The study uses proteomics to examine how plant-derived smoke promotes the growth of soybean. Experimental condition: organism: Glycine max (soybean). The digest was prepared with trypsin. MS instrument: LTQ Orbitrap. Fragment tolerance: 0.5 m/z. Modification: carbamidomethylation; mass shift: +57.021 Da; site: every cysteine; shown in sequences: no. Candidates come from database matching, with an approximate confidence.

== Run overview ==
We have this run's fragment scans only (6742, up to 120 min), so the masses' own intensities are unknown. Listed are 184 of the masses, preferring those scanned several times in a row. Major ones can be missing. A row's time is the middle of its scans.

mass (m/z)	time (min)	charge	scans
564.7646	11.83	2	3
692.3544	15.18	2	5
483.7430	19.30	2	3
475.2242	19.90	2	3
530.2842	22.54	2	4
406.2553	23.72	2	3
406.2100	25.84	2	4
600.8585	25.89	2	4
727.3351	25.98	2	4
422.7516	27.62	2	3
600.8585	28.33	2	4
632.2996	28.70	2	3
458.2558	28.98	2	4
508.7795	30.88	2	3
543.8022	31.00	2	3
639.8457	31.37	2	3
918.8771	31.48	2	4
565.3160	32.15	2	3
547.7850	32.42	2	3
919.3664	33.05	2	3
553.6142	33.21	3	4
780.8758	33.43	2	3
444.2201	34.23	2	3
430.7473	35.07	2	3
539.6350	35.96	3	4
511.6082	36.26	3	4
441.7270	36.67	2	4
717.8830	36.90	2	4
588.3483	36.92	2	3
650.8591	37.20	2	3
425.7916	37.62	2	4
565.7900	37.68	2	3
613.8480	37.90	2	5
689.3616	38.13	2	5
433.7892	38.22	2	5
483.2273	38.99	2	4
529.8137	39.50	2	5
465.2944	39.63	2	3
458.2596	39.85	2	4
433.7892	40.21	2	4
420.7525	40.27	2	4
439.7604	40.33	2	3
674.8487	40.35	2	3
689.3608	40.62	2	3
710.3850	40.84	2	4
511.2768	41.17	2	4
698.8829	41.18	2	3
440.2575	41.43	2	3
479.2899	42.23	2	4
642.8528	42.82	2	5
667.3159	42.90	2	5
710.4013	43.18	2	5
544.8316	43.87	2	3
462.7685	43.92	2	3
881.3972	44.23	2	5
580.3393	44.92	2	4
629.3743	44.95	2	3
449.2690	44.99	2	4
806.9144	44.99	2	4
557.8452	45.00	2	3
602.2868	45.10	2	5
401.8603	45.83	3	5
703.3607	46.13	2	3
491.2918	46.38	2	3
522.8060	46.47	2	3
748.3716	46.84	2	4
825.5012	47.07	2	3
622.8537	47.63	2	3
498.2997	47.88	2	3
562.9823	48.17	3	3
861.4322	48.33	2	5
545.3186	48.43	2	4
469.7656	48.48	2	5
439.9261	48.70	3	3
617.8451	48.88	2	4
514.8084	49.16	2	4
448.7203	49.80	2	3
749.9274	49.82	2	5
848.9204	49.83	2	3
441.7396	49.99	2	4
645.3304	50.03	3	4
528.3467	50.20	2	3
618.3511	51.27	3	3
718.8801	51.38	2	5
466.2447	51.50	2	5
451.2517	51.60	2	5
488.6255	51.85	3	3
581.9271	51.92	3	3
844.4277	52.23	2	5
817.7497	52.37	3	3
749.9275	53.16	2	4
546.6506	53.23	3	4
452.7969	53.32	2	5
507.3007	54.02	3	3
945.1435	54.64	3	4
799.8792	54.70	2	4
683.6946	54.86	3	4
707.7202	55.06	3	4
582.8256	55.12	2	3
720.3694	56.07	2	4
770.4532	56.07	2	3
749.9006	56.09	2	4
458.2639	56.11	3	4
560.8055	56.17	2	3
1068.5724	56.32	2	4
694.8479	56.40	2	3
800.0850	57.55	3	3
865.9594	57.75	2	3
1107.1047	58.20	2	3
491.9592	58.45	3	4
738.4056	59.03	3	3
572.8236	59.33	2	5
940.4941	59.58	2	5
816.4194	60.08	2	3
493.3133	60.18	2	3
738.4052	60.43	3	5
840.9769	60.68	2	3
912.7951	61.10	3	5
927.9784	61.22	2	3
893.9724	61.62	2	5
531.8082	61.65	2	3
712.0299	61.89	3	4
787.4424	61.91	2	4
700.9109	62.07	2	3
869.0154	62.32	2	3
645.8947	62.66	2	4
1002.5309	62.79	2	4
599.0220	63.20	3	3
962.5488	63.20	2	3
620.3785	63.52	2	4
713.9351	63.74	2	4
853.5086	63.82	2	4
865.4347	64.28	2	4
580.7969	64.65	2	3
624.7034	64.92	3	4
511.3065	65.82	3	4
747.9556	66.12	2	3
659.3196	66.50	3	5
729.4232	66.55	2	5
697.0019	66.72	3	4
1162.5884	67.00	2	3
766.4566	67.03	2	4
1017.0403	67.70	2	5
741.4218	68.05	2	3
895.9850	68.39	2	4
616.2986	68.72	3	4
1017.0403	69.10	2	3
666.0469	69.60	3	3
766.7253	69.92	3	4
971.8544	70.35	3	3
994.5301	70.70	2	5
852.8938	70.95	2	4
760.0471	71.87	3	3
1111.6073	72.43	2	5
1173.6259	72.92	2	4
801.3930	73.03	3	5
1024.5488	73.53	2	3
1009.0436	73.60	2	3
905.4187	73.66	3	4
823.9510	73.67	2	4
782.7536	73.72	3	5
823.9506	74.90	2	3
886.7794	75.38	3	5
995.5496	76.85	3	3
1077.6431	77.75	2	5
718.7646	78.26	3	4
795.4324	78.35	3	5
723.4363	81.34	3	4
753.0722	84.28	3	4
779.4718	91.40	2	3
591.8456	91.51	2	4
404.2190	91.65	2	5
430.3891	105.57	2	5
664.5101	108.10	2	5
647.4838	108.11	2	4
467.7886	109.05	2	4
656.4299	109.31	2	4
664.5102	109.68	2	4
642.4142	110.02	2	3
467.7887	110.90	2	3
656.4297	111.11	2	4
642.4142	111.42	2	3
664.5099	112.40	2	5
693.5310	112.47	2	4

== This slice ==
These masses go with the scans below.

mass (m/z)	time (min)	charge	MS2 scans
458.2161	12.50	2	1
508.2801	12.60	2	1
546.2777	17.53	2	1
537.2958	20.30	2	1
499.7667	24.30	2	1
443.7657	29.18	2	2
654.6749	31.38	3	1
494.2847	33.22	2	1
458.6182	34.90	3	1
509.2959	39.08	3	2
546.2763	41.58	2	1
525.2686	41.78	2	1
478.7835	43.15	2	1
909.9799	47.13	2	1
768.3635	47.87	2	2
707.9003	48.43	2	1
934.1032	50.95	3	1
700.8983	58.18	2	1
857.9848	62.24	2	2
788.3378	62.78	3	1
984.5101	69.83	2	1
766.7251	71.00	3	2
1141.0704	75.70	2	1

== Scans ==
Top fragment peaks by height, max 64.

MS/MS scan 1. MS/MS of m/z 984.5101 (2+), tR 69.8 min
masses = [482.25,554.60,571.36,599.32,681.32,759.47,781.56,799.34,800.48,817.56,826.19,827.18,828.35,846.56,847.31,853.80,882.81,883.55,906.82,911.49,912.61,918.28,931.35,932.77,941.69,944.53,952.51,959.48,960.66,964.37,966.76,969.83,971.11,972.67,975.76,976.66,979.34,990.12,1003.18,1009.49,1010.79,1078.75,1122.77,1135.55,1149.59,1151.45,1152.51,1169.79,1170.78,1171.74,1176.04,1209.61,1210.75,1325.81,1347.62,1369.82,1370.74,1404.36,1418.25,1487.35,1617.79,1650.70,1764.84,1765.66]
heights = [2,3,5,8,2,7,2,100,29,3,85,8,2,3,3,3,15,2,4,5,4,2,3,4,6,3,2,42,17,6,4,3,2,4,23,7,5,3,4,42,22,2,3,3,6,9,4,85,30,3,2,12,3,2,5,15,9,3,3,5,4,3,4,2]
Peak assignments:
  482.25 y4+
  799.34 y7+
  1009.49 y9+
  1209.61 y11+
  1369.82 y12+
  826.19 y15++
  882.81 y16++
  599.32 b6+
  759.47 b7+
  959.48 b9+
  1169.79 b11+
  1617.79 b15+
  1764.84 b16+
  571.36 a6+
  975.76 p-H2O++
  800.48 y7+ isotope
  960.66 b9+ isotope
  1170.78 b11+ isotope
  1210.75 y11+ isotope
  1370.74 y12+ isotope
  1765.66 b16+ isotope
Possible sequences:
1. GFLPAICSLPIPGYMFGK (prob. 0.99)

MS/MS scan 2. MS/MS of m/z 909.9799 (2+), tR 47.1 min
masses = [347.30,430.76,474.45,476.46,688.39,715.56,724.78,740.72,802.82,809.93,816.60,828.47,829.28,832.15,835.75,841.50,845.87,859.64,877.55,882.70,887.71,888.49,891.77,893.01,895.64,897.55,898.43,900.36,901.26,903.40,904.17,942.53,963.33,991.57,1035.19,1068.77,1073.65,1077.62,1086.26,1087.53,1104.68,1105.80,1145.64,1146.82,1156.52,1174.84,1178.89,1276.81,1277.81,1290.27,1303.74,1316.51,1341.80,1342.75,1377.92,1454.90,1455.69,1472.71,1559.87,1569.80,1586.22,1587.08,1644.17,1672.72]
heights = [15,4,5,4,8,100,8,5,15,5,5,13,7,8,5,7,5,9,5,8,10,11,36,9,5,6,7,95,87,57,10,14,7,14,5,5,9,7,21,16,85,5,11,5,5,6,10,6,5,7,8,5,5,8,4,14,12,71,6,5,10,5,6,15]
Peak assignments:
  347.30 y3+
  715.56 y7+
  828.47 y8+
  942.53 y9+
  1073.65 y10+
  1174.84 y11+
  1303.74 y12+
  802.82 y15++
  877.55 b8+
  991.57 b9+
  1104.68 b10+
  1316.51 b12+
  1472.71 b14+
  1559.87 b15+
  1672.72 b16+
  1156.52 y11-H2O+
  1087.53 b10-NH3+
  1454.90 b14-H2O+
  859.64 y16++ or b8-H2O+
  829.28 y8+ isotope
  1105.80 b10+ isotope
Possible sequences:
1. TILSTETMNIPDGVSIK (prob. 0.99)

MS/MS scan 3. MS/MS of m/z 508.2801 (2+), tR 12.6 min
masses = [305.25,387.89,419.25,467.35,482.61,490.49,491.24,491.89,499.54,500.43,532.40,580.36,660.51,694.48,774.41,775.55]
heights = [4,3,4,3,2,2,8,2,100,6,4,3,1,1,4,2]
Peak assignments:
  305.25 y3+
  419.25 y4+
  532.40 y5+
  774.41 y7+
  387.89 y7++
  467.35 b4-NH3+
  580.36 b5-NH3+
  499.54 p-H2O++
  775.55 y7+ isotope
Possible sequences:
1. QINQLNSAK (prob. 0.99)

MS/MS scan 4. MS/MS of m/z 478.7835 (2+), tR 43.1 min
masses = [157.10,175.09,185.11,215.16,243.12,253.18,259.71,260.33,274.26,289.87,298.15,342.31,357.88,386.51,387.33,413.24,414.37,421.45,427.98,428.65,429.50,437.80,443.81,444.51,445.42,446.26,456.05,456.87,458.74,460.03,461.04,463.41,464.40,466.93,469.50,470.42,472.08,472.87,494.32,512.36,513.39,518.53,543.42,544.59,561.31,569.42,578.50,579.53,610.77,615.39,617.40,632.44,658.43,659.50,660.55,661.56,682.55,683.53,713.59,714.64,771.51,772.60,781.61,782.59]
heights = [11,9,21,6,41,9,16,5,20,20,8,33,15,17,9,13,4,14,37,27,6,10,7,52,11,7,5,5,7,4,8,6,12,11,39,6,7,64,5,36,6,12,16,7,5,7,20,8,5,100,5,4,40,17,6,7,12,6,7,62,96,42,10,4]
Peak assignments:
  175.09 y1+
  274.26 y2+
  387.33 y3+
  259.71 y4++
  615.39 y5+
  714.64 y6+
  357.88 y6++
  243.12 b2+
  342.31 b3+
  157.10 y1-H2O+
  215.16 a2+
  469.50 p-H2O++
Possible sequences:
1. IEVPMLVR (prob. 0.98)

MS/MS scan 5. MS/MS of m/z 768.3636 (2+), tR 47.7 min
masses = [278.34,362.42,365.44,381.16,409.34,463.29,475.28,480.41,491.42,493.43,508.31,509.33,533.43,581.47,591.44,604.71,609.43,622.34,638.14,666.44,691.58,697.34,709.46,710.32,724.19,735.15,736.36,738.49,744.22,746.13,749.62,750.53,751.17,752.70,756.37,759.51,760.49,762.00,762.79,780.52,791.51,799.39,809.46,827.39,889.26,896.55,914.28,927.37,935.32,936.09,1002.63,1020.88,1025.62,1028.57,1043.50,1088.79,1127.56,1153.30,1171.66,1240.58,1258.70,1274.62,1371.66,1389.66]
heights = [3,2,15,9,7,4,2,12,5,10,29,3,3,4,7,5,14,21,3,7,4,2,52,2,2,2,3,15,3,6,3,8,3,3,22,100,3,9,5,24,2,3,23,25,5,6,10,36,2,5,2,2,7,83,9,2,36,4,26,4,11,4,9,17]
Peak assignments:
  278.34 y2+
  365.44 y3+
  493.43 y4+
  622.34 y5+
  709.46 y6+
  780.52 y7+
  927.37 y8+
  1028.57 y9+
  1127.56 y10+
  1274.62 y11+
  666.44 y12++
  409.34 b4+
  508.31 b5+
  609.43 b6+
  756.37 b7+
  827.39 b8+
  914.28 b9+
  1043.50 b10+
  1171.66 b11+
  1258.70 b12+
  1389.66 b13+
  475.28 y4-H2O+
  591.44 b6-H2O+
  738.49 b7-H2O+
  809.46 b8-H2O+
  896.55 b9-H2O+
  1025.62 b10-H2O+
  1240.58 b12-H2O+
  1371.66 b13-H2O+
  381.16 a4+
  480.41 a5+
  581.47 a6+
  759.51 p-H2O++
  509.33 b5+ isotope
  710.32 y6+ isotope
Possible sequences:
1. GFGFVTFASEQSMK (prob. 0.99)

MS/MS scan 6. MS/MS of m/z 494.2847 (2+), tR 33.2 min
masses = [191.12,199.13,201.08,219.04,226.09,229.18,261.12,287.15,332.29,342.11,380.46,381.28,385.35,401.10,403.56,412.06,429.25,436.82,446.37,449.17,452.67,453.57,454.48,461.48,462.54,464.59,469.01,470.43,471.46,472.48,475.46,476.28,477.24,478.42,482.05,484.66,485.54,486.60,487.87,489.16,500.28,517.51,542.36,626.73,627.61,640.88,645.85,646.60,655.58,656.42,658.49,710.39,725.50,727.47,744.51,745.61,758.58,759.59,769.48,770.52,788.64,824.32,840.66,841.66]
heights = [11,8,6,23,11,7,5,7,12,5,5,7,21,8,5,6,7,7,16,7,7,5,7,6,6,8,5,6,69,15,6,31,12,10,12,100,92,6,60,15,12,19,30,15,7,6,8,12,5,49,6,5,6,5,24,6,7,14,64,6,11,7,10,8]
Peak assignments:
  261.12 y2+
  471.46 y4+
  542.36 y5+
  656.42 y6+
  769.48 y7+
  385.35 y7++
  840.66 y8+
  219.04 b2+
  332.29 b3+
  446.37 b4+
  517.51 b5+
  727.47 b7+
  201.08 b2-H2O+
  429.25 b4-NH3+
  500.28 b5-NH3+
  710.39 b7-NH3+
  191.12 a2+
  472.48 y4+ isotope
  770.52 y7+ isotope
Possible sequences:
1. FAINAPLNK (prob. 0.50)
2. FALNAPLNK (prob. 0.50)
These differ only by I and L, which have the same mass.

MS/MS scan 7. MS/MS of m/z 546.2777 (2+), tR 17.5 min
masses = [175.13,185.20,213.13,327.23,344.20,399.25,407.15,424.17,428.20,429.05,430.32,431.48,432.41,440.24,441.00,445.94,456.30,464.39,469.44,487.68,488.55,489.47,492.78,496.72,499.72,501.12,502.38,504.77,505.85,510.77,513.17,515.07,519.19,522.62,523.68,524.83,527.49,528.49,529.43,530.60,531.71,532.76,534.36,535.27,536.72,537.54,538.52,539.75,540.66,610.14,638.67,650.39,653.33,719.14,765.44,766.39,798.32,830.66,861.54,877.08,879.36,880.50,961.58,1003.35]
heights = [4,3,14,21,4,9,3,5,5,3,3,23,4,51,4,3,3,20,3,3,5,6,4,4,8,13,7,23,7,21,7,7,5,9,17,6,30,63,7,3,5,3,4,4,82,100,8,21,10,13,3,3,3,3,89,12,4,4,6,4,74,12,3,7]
Peak assignments:
  175.13 y1+
  765.44 y6+
  879.36 y7+
  440.24 y7++
  213.13 b2+
  327.23 b3+
  424.17 b4+
  653.33 b6+
  535.27 y4-H2O+
  650.39 y5-H2O+
  861.54 y7-H2O+
  431.48 y7-H2O++
  185.20 a2+
  537.54 p-H2O++
  766.39 y6+ isotope
  880.50 y7+ isotope
Possible sequences:
1. VLNPDNTYR (prob. 0.99)

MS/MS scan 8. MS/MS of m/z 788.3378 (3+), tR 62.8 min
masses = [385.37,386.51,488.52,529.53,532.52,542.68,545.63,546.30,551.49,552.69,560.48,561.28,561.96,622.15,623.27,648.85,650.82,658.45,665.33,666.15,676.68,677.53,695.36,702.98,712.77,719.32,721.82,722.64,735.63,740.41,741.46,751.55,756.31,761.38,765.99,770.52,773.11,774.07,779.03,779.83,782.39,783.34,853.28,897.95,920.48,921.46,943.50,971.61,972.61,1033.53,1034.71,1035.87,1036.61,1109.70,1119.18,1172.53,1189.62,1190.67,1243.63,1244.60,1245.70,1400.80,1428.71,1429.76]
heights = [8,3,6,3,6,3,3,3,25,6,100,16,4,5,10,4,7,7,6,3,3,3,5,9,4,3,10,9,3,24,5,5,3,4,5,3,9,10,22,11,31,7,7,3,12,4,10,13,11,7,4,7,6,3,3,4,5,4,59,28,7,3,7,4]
Peak assignments: no ion series assigned
Possible sequences: no peptide assigned

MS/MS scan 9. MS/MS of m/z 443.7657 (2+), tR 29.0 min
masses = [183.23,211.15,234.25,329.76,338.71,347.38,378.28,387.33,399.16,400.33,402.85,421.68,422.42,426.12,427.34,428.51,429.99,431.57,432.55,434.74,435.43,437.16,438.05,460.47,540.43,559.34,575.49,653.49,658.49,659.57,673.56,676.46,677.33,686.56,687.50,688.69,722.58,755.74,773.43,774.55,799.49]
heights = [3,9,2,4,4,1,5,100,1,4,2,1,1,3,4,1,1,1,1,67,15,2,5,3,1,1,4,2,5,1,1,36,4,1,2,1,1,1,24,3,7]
Peak assignments:
  234.25 y2+
  460.47 y4+
  575.49 y5+
  676.46 y6+
  338.71 y6++
  773.43 y7+
  387.33 y7++
  211.15 b2+
  427.34 b4+
  540.43 b5+
  653.49 b6+
  658.49 y6-H2O+
  329.76 y6-H2O++
  378.28 y7-H2O++
  183.23 a2+
  434.74 p-H2O++
  428.51 b4+ isotope
  659.57 y6-H2O+ isotope
  677.33 y6+ isotope
  774.55 y7+ isotope
Possible sequences:
1. LPTDIISK (prob. 0.50)
2. LPTDILSK (prob. 0.50)
These differ only by I and L, which have the same mass.

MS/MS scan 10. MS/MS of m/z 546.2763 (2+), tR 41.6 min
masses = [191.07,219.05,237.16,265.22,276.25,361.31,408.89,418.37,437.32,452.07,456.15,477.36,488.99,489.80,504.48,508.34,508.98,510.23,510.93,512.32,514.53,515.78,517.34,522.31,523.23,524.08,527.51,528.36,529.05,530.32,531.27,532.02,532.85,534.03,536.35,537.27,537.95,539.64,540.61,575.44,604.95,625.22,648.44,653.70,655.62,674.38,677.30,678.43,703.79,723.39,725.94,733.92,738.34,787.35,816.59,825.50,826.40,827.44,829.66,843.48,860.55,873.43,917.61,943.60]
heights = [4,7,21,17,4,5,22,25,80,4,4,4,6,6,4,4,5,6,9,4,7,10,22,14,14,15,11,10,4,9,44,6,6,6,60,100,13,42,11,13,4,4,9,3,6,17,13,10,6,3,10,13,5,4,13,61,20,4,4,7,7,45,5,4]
Peak assignments:
  361.31 y2+
  418.37 y3+
  517.34 y4+
  648.44 y5+
  816.59 y7+
  408.89 y7++
  873.43 y8+
  437.32 y8++
  510.93 y9++
  219.05 b2+
  276.25 b3+
  575.44 b6+
  674.38 b7+
  917.61 b9+
  191.07 a2+
  537.27 p-H2O++
Possible sequences:
1. AFGPAMVGWR (prob. 0.99)

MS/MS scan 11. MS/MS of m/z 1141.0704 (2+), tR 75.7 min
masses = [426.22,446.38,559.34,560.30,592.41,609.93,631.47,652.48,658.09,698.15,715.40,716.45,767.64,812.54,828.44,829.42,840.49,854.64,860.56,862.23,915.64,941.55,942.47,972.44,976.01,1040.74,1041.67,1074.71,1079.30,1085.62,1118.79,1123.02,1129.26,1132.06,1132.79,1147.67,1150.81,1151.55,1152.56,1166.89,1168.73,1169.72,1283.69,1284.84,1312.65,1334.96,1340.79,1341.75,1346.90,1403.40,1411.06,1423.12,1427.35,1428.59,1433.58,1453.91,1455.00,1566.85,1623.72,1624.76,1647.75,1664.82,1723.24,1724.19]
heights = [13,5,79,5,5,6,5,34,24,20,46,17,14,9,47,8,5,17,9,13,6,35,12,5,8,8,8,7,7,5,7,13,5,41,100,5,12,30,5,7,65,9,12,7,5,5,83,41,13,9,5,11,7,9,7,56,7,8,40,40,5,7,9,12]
Peak assignments:
  426.22 y4+
  652.48 y6+
  767.64 y7+
  854.64 y8+
  1040.74 y9+
  1168.73 y10+
  1283.69 y11+
  1340.79 y12+
  1453.91 y13+
  1566.85 y14+
  1623.72 y15+
  812.54 y15++
  1723.24 y16+
  862.23 y16++
  976.01 y18++
  446.38 b4+
  559.34 b5+
  715.40 b7+
  828.44 b8+
  941.55 b9+
  1150.81 y10-H2O+
  1151.55 y10-NH3+
  1132.06 p-H2O++
  560.30 b5+ isotope
  716.45 b7+ isotope
  829.42 b8+ isotope
  942.47 b9+ isotope
  1152.56 y10-NH3+ isotope
  1169.72 y10+ isotope
  1284.84 y11+ isotope
  1341.75 y12+ isotope
  1455.00 y13+ isotope
  1624.76 y15+ isotope
Possible sequences:
1. (pyro)-QGYNIVGIIGDQWSDLLGGHR (prob. 0.99)

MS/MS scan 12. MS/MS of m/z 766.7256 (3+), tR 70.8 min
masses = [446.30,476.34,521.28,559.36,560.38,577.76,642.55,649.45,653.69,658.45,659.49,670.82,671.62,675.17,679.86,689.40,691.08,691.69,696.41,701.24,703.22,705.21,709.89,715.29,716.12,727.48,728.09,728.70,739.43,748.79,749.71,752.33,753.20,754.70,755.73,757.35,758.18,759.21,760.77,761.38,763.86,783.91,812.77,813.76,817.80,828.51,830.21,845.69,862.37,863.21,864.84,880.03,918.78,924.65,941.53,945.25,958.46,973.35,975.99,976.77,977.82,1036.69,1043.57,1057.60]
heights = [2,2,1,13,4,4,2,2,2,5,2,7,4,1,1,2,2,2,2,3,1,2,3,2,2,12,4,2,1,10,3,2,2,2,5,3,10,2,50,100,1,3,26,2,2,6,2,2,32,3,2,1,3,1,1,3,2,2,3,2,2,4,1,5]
Peak assignments:
  670.82 y12++
  727.48 y13++
  783.91 y14++
  812.77 y15++
  862.37 y16++
  918.78 y17++
  559.36 b5-NH3+
  828.51 b8-NH3+
  760.77 p-H2O+++
  560.38 b5-NH3+ isotope
Possible sequences:
1. QGYNIVGIIGDQWSDLLGGHR (prob. 0.90)

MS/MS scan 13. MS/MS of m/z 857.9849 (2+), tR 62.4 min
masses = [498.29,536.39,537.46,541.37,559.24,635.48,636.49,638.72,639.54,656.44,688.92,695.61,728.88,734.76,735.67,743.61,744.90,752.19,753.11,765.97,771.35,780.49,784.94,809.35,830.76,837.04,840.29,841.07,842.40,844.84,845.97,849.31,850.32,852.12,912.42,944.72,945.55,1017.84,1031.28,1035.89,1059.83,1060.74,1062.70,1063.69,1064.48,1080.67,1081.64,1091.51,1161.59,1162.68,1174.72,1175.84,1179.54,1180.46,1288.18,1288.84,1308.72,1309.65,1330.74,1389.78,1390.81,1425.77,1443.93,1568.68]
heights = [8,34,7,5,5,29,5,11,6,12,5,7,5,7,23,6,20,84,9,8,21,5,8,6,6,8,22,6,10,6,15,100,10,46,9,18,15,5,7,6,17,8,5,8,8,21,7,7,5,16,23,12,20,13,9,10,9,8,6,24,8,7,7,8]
Peak assignments:
  536.39 y4+
  635.48 y5+
  944.72 y8+
  1059.83 y9+
  1174.72 y10+
  1288.84 y11+
  1389.78 y12+
  695.61 y12++
  752.19 y13++
  541.37 b5+
  656.44 b6+
  771.35 b7+
  1080.67 b10+
  1308.72 b12+
  1062.70 b10-H2O+
  1063.69 b10-NH3+
  1162.68 b11-NH3+
  849.31 p-H2O++
  537.46 y4+ isotope
  636.49 y5+ isotope
  1060.74 y9+ isotope
  1081.64 b10+ isotope
  1175.84 y10+ isotope
  1309.65 b12+ isotope
  1390.81 y12+ isotope
Possible sequences:
1. LVLTNDDPLVVEFLK (prob. 0.99)

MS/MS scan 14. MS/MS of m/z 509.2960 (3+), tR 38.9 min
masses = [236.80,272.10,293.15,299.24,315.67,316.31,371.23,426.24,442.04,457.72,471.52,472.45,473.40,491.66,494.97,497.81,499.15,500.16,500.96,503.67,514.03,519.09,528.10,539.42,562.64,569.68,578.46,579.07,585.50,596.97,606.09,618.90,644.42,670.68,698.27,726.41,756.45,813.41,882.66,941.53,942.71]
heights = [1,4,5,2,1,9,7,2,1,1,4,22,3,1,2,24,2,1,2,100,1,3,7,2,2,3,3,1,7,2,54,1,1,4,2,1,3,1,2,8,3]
Peak assignments:
  272.10 y2+
  472.45 y4+
  585.50 y5+
  606.09 y11++
  670.68 y12++
  316.31 b2+
  941.53 b8+
  471.52 b8++
  528.10 b9++
  578.46 b10++
  596.97 y11-H2O++
  519.09 b9-H2O++
  503.67 p-H2O+++
  473.40 y4+ isotope
  942.71 b8+ isotope
Possible sequences:
1. WESIKPTVITVPR (prob. 0.99)

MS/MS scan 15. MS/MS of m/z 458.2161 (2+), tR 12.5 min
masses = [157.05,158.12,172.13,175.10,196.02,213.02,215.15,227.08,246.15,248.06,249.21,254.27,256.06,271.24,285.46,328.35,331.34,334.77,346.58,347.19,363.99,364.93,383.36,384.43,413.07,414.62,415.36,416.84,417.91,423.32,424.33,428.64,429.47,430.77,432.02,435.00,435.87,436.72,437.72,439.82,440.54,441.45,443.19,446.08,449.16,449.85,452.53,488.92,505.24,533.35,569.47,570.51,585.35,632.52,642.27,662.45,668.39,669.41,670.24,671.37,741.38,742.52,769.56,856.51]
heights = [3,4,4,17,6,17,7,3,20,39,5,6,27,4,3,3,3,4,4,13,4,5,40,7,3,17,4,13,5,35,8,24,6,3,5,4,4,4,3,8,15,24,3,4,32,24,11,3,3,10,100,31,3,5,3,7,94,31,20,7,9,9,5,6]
Peak assignments:
  175.10 y1+
  246.15 y2+
  383.36 y3+
  569.47 y4+
  668.39 y5+
  414.62 y6++
  248.06 b2+
  347.19 b3+
  533.35 b4+
  741.38 b6+
  157.05 y1-H2O+
  158.12 y1-NH3+
  449.16 p-H2O++
  384.43 y3+ isotope
  570.51 y4+ isotope
  669.41 y5+ isotope
Possible sequences:
1. SCVWHAR (prob. 0.99)

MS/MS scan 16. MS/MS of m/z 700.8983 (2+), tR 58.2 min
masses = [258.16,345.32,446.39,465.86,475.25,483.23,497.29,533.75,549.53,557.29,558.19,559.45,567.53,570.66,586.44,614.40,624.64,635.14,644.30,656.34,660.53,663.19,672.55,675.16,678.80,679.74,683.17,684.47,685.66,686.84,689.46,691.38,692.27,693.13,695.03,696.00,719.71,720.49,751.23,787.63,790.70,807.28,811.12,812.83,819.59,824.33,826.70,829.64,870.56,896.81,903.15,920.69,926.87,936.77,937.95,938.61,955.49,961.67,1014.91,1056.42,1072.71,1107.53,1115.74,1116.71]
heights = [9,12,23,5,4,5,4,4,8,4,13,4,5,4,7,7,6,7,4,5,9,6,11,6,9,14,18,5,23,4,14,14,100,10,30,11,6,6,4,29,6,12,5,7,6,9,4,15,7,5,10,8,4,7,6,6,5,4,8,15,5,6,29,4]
Peak assignments:
  345.32 y3+
  446.39 y4+
  559.45 y5+
  672.55 y6+
  787.63 y7+
  1115.74 y10+
  614.40 b5+
  955.49 b8+
  938.61 b8-NH3+
  258.16 a2+
  586.44 a5+
  692.27 p-H2O++
  1116.71 y10+ isotope
Possible sequences:
1. WVTNLDLLTGLR (prob. 0.99)

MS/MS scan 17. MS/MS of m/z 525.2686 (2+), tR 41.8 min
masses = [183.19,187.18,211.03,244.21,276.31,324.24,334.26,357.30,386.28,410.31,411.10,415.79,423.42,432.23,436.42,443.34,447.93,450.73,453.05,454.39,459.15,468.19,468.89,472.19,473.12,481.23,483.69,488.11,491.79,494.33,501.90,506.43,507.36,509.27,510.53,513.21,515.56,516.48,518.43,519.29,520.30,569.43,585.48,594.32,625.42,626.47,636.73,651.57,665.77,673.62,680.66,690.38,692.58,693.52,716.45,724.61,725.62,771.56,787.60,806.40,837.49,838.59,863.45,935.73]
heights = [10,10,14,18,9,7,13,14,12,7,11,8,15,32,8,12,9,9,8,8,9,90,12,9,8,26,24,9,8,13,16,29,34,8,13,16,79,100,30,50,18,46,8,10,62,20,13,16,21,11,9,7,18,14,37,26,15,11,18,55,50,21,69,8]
Peak assignments:
  244.21 y2+
  357.30 y3+
  472.19 y4+
  569.43 y5+
  716.45 y6+
  863.45 y7+
  432.23 y7++
  187.18 b2+
  334.26 b3+
  481.23 b4+
  806.40 b7+
  516.48 p-H2O++
Possible sequences:
1. GEFFPDIPK (prob. 0.99)

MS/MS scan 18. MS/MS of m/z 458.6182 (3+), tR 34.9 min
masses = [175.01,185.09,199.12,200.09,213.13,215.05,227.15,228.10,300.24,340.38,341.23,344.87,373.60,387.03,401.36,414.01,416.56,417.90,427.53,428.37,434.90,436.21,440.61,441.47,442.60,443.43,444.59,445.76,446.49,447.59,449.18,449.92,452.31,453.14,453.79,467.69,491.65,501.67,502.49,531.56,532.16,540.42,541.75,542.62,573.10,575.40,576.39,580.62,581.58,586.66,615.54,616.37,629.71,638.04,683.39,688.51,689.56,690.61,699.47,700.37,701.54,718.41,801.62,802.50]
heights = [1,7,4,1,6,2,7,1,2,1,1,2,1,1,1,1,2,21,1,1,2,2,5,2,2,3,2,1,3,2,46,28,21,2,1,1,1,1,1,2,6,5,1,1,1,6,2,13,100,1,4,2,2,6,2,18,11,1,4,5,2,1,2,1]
Peak assignments:
  446.49 y4+
  417.90 y7++
  532.16 y9++
  581.58 y10++
  638.04 y11++
  213.13 b2+
  540.42 b5+
Possible sequences:
1. VIVIDYKPTVVK (prob. 0.95)

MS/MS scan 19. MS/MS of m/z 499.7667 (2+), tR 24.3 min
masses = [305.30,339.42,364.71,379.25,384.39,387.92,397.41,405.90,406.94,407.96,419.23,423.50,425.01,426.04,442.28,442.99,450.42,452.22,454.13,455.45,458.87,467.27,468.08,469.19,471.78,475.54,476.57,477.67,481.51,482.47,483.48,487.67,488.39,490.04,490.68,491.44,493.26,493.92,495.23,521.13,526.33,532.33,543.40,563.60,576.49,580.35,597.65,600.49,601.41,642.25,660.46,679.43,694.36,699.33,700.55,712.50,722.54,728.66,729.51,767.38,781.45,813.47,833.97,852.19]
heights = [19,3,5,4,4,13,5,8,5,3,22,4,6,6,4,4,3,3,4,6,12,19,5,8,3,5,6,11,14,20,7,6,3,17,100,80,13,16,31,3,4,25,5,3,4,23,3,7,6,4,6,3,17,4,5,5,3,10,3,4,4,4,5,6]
Relative to scan 3, the neutral mass is about 17.03 Da lighter. The peaks in common include scan 3's y3+, y4+, y5+ and y7++.
Peak assignments:
  305.30 y3+
  419.23 y4+
  532.33 y5+
  660.46 y6+
  387.92 y7++
  467.27 b4+
  580.35 b5+
  694.36 b6+
  781.45 b7+
  490.68 p-H2O++
  468.08 b4+ isotope
Possible sequences:
1. (pyro)-QINQLNSAK (prob. 0.99)

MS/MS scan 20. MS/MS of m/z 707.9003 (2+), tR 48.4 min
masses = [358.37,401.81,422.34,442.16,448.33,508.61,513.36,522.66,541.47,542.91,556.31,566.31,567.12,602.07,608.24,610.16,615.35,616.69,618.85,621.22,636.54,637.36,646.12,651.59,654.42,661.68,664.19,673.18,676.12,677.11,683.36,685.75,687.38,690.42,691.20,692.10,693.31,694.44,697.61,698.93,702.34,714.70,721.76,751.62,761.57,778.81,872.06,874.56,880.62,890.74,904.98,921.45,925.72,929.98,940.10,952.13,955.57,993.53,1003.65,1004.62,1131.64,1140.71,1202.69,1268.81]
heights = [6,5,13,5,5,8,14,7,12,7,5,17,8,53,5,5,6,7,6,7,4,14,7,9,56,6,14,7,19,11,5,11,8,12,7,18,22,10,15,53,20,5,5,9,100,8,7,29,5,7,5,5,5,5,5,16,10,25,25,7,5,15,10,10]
Peak assignments:
  422.34 y3+
  761.57 y6+
  874.56 y7+
  1003.65 y8+
  1131.64 y9+
  566.31 y9++
  1202.69 y10+
  602.07 y10++
  651.59 y11++
  541.47 b5+
  654.42 b6+
  751.62 b7+
  880.62 b8+
  993.53 b9+
  1140.71 b10+
  1268.81 b11+
  636.54 b6-H2O+
  637.36 b6-NH3+
  513.36 a5+
  698.93 p-H2O++
  1004.62 y8+ isotope
Possible sequences:
1. LVAQELPELFQK (prob. 0.99)

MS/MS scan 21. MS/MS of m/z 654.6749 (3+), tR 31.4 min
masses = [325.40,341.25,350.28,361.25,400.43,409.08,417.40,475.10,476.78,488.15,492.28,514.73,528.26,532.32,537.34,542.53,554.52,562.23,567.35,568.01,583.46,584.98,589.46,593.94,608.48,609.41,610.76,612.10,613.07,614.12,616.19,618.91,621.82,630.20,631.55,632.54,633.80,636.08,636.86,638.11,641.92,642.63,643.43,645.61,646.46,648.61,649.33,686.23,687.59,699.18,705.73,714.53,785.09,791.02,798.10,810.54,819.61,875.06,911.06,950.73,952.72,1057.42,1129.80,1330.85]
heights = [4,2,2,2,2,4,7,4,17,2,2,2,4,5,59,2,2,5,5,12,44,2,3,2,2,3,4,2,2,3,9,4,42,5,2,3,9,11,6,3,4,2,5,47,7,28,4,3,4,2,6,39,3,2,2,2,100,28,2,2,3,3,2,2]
Peak assignments:
  532.32 y8++
  568.01 y9++
  714.53 y12++
  476.78 y12+++
  819.61 y14++
  621.82 y16+++
  632.54 b6+
  645.61 b12++
  583.46 y15-H2O+++
  810.54 b8-H2O+
  636.08 b12-H2O++
  648.61 p-H2O+++
Possible sequences:
1. VPQPLPPVADDCEQLRK (prob. 0.90)

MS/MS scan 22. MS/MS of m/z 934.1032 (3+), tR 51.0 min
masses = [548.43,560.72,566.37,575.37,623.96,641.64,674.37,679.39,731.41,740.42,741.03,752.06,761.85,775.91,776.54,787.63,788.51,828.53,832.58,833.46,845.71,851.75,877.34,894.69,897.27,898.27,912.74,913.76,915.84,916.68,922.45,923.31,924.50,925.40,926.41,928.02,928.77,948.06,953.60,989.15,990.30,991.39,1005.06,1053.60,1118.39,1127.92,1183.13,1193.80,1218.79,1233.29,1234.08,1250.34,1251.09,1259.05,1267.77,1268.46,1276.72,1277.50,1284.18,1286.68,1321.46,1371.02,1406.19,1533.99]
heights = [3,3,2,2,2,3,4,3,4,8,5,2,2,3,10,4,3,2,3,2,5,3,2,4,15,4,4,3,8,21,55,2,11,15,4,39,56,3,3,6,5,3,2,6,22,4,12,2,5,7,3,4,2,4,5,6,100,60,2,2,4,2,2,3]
Peak assignments:
  679.39 y7+
  740.42 y14++
  897.27 y17++
  953.60 y18++
  989.15 y19++
  1053.60 y20++
  1118.39 y21++
  1233.29 y23++
  1276.72 y24++
  566.37 b5+
  1005.06 b18++
  1218.79 b23++
  1284.18 b24++
  877.34 b8-H2O+
  928.02 p-H2O+++
Possible sequences:
1. TFSTEEEAIELANDTHYGLGSAVMSK (prob. 0.99)

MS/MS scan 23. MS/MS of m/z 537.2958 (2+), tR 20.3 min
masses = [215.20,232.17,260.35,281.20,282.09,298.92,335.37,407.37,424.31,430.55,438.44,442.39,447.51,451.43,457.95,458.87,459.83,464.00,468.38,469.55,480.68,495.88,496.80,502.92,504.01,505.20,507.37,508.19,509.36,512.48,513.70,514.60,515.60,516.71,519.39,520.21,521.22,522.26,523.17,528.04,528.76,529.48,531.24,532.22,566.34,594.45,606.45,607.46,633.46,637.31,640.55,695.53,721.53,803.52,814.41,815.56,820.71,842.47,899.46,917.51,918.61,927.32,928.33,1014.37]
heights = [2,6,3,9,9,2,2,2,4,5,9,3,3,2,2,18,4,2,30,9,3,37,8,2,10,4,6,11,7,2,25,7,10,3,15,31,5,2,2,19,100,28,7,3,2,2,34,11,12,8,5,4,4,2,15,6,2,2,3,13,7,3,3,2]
Peak assignments:
  232.17 y2+
  507.37 y4+
  606.45 y5+
  721.53 y6+
  917.51 y8+
  468.38 b4+
  695.53 b6+
  842.47 b7+
  215.20 y2-NH3+
  803.52 y7-NH3+
  335.37 b3-H2O+
  451.43 b4-NH3+
  528.76 p-H2O++
  469.55 b4+ isotope
  607.46 y5+ isotope
  918.61 y8+ isotope
Possible sequences:
1. RPVDVQFGR (prob. 0.99)

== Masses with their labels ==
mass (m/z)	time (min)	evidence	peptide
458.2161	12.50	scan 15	SCVWHAR
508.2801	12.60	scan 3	QINQLNSAK
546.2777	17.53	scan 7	VLNPDNTYR
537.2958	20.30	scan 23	RPVDVQFGR
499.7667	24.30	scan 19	(pyro)-QINQLNSAK
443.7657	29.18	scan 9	LPTDIISK (I or L uncertain)
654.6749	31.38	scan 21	VPQPLPPVADDCEQLRK
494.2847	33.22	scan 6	FAINAPLNK (I or L uncertain)
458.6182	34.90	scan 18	VIVIDYKPTVVK
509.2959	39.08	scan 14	WESIKPTVITVPR
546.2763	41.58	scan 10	AFGPAMVGWR
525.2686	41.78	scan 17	GEFFPDIPK
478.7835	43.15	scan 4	IEVPMLVR
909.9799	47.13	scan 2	TILSTETMNIPDGVSIK
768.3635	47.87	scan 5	GFGFVTFASEQSMK
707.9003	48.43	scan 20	LVAQELPELFQK
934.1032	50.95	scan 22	TFSTEEEAIELANDTHYGLGSAVMSK
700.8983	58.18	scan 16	WVTNLDLLTGLR
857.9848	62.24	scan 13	LVLTNDDPLVVEFLK
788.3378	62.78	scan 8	no label
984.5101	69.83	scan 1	GFLPAICSLPIPGYMFGK
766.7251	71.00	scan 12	QGYNIVGIIGDQWSDLLGGHR
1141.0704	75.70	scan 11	(pyro)-QGYNIVGIIGDQWSDLLGGHR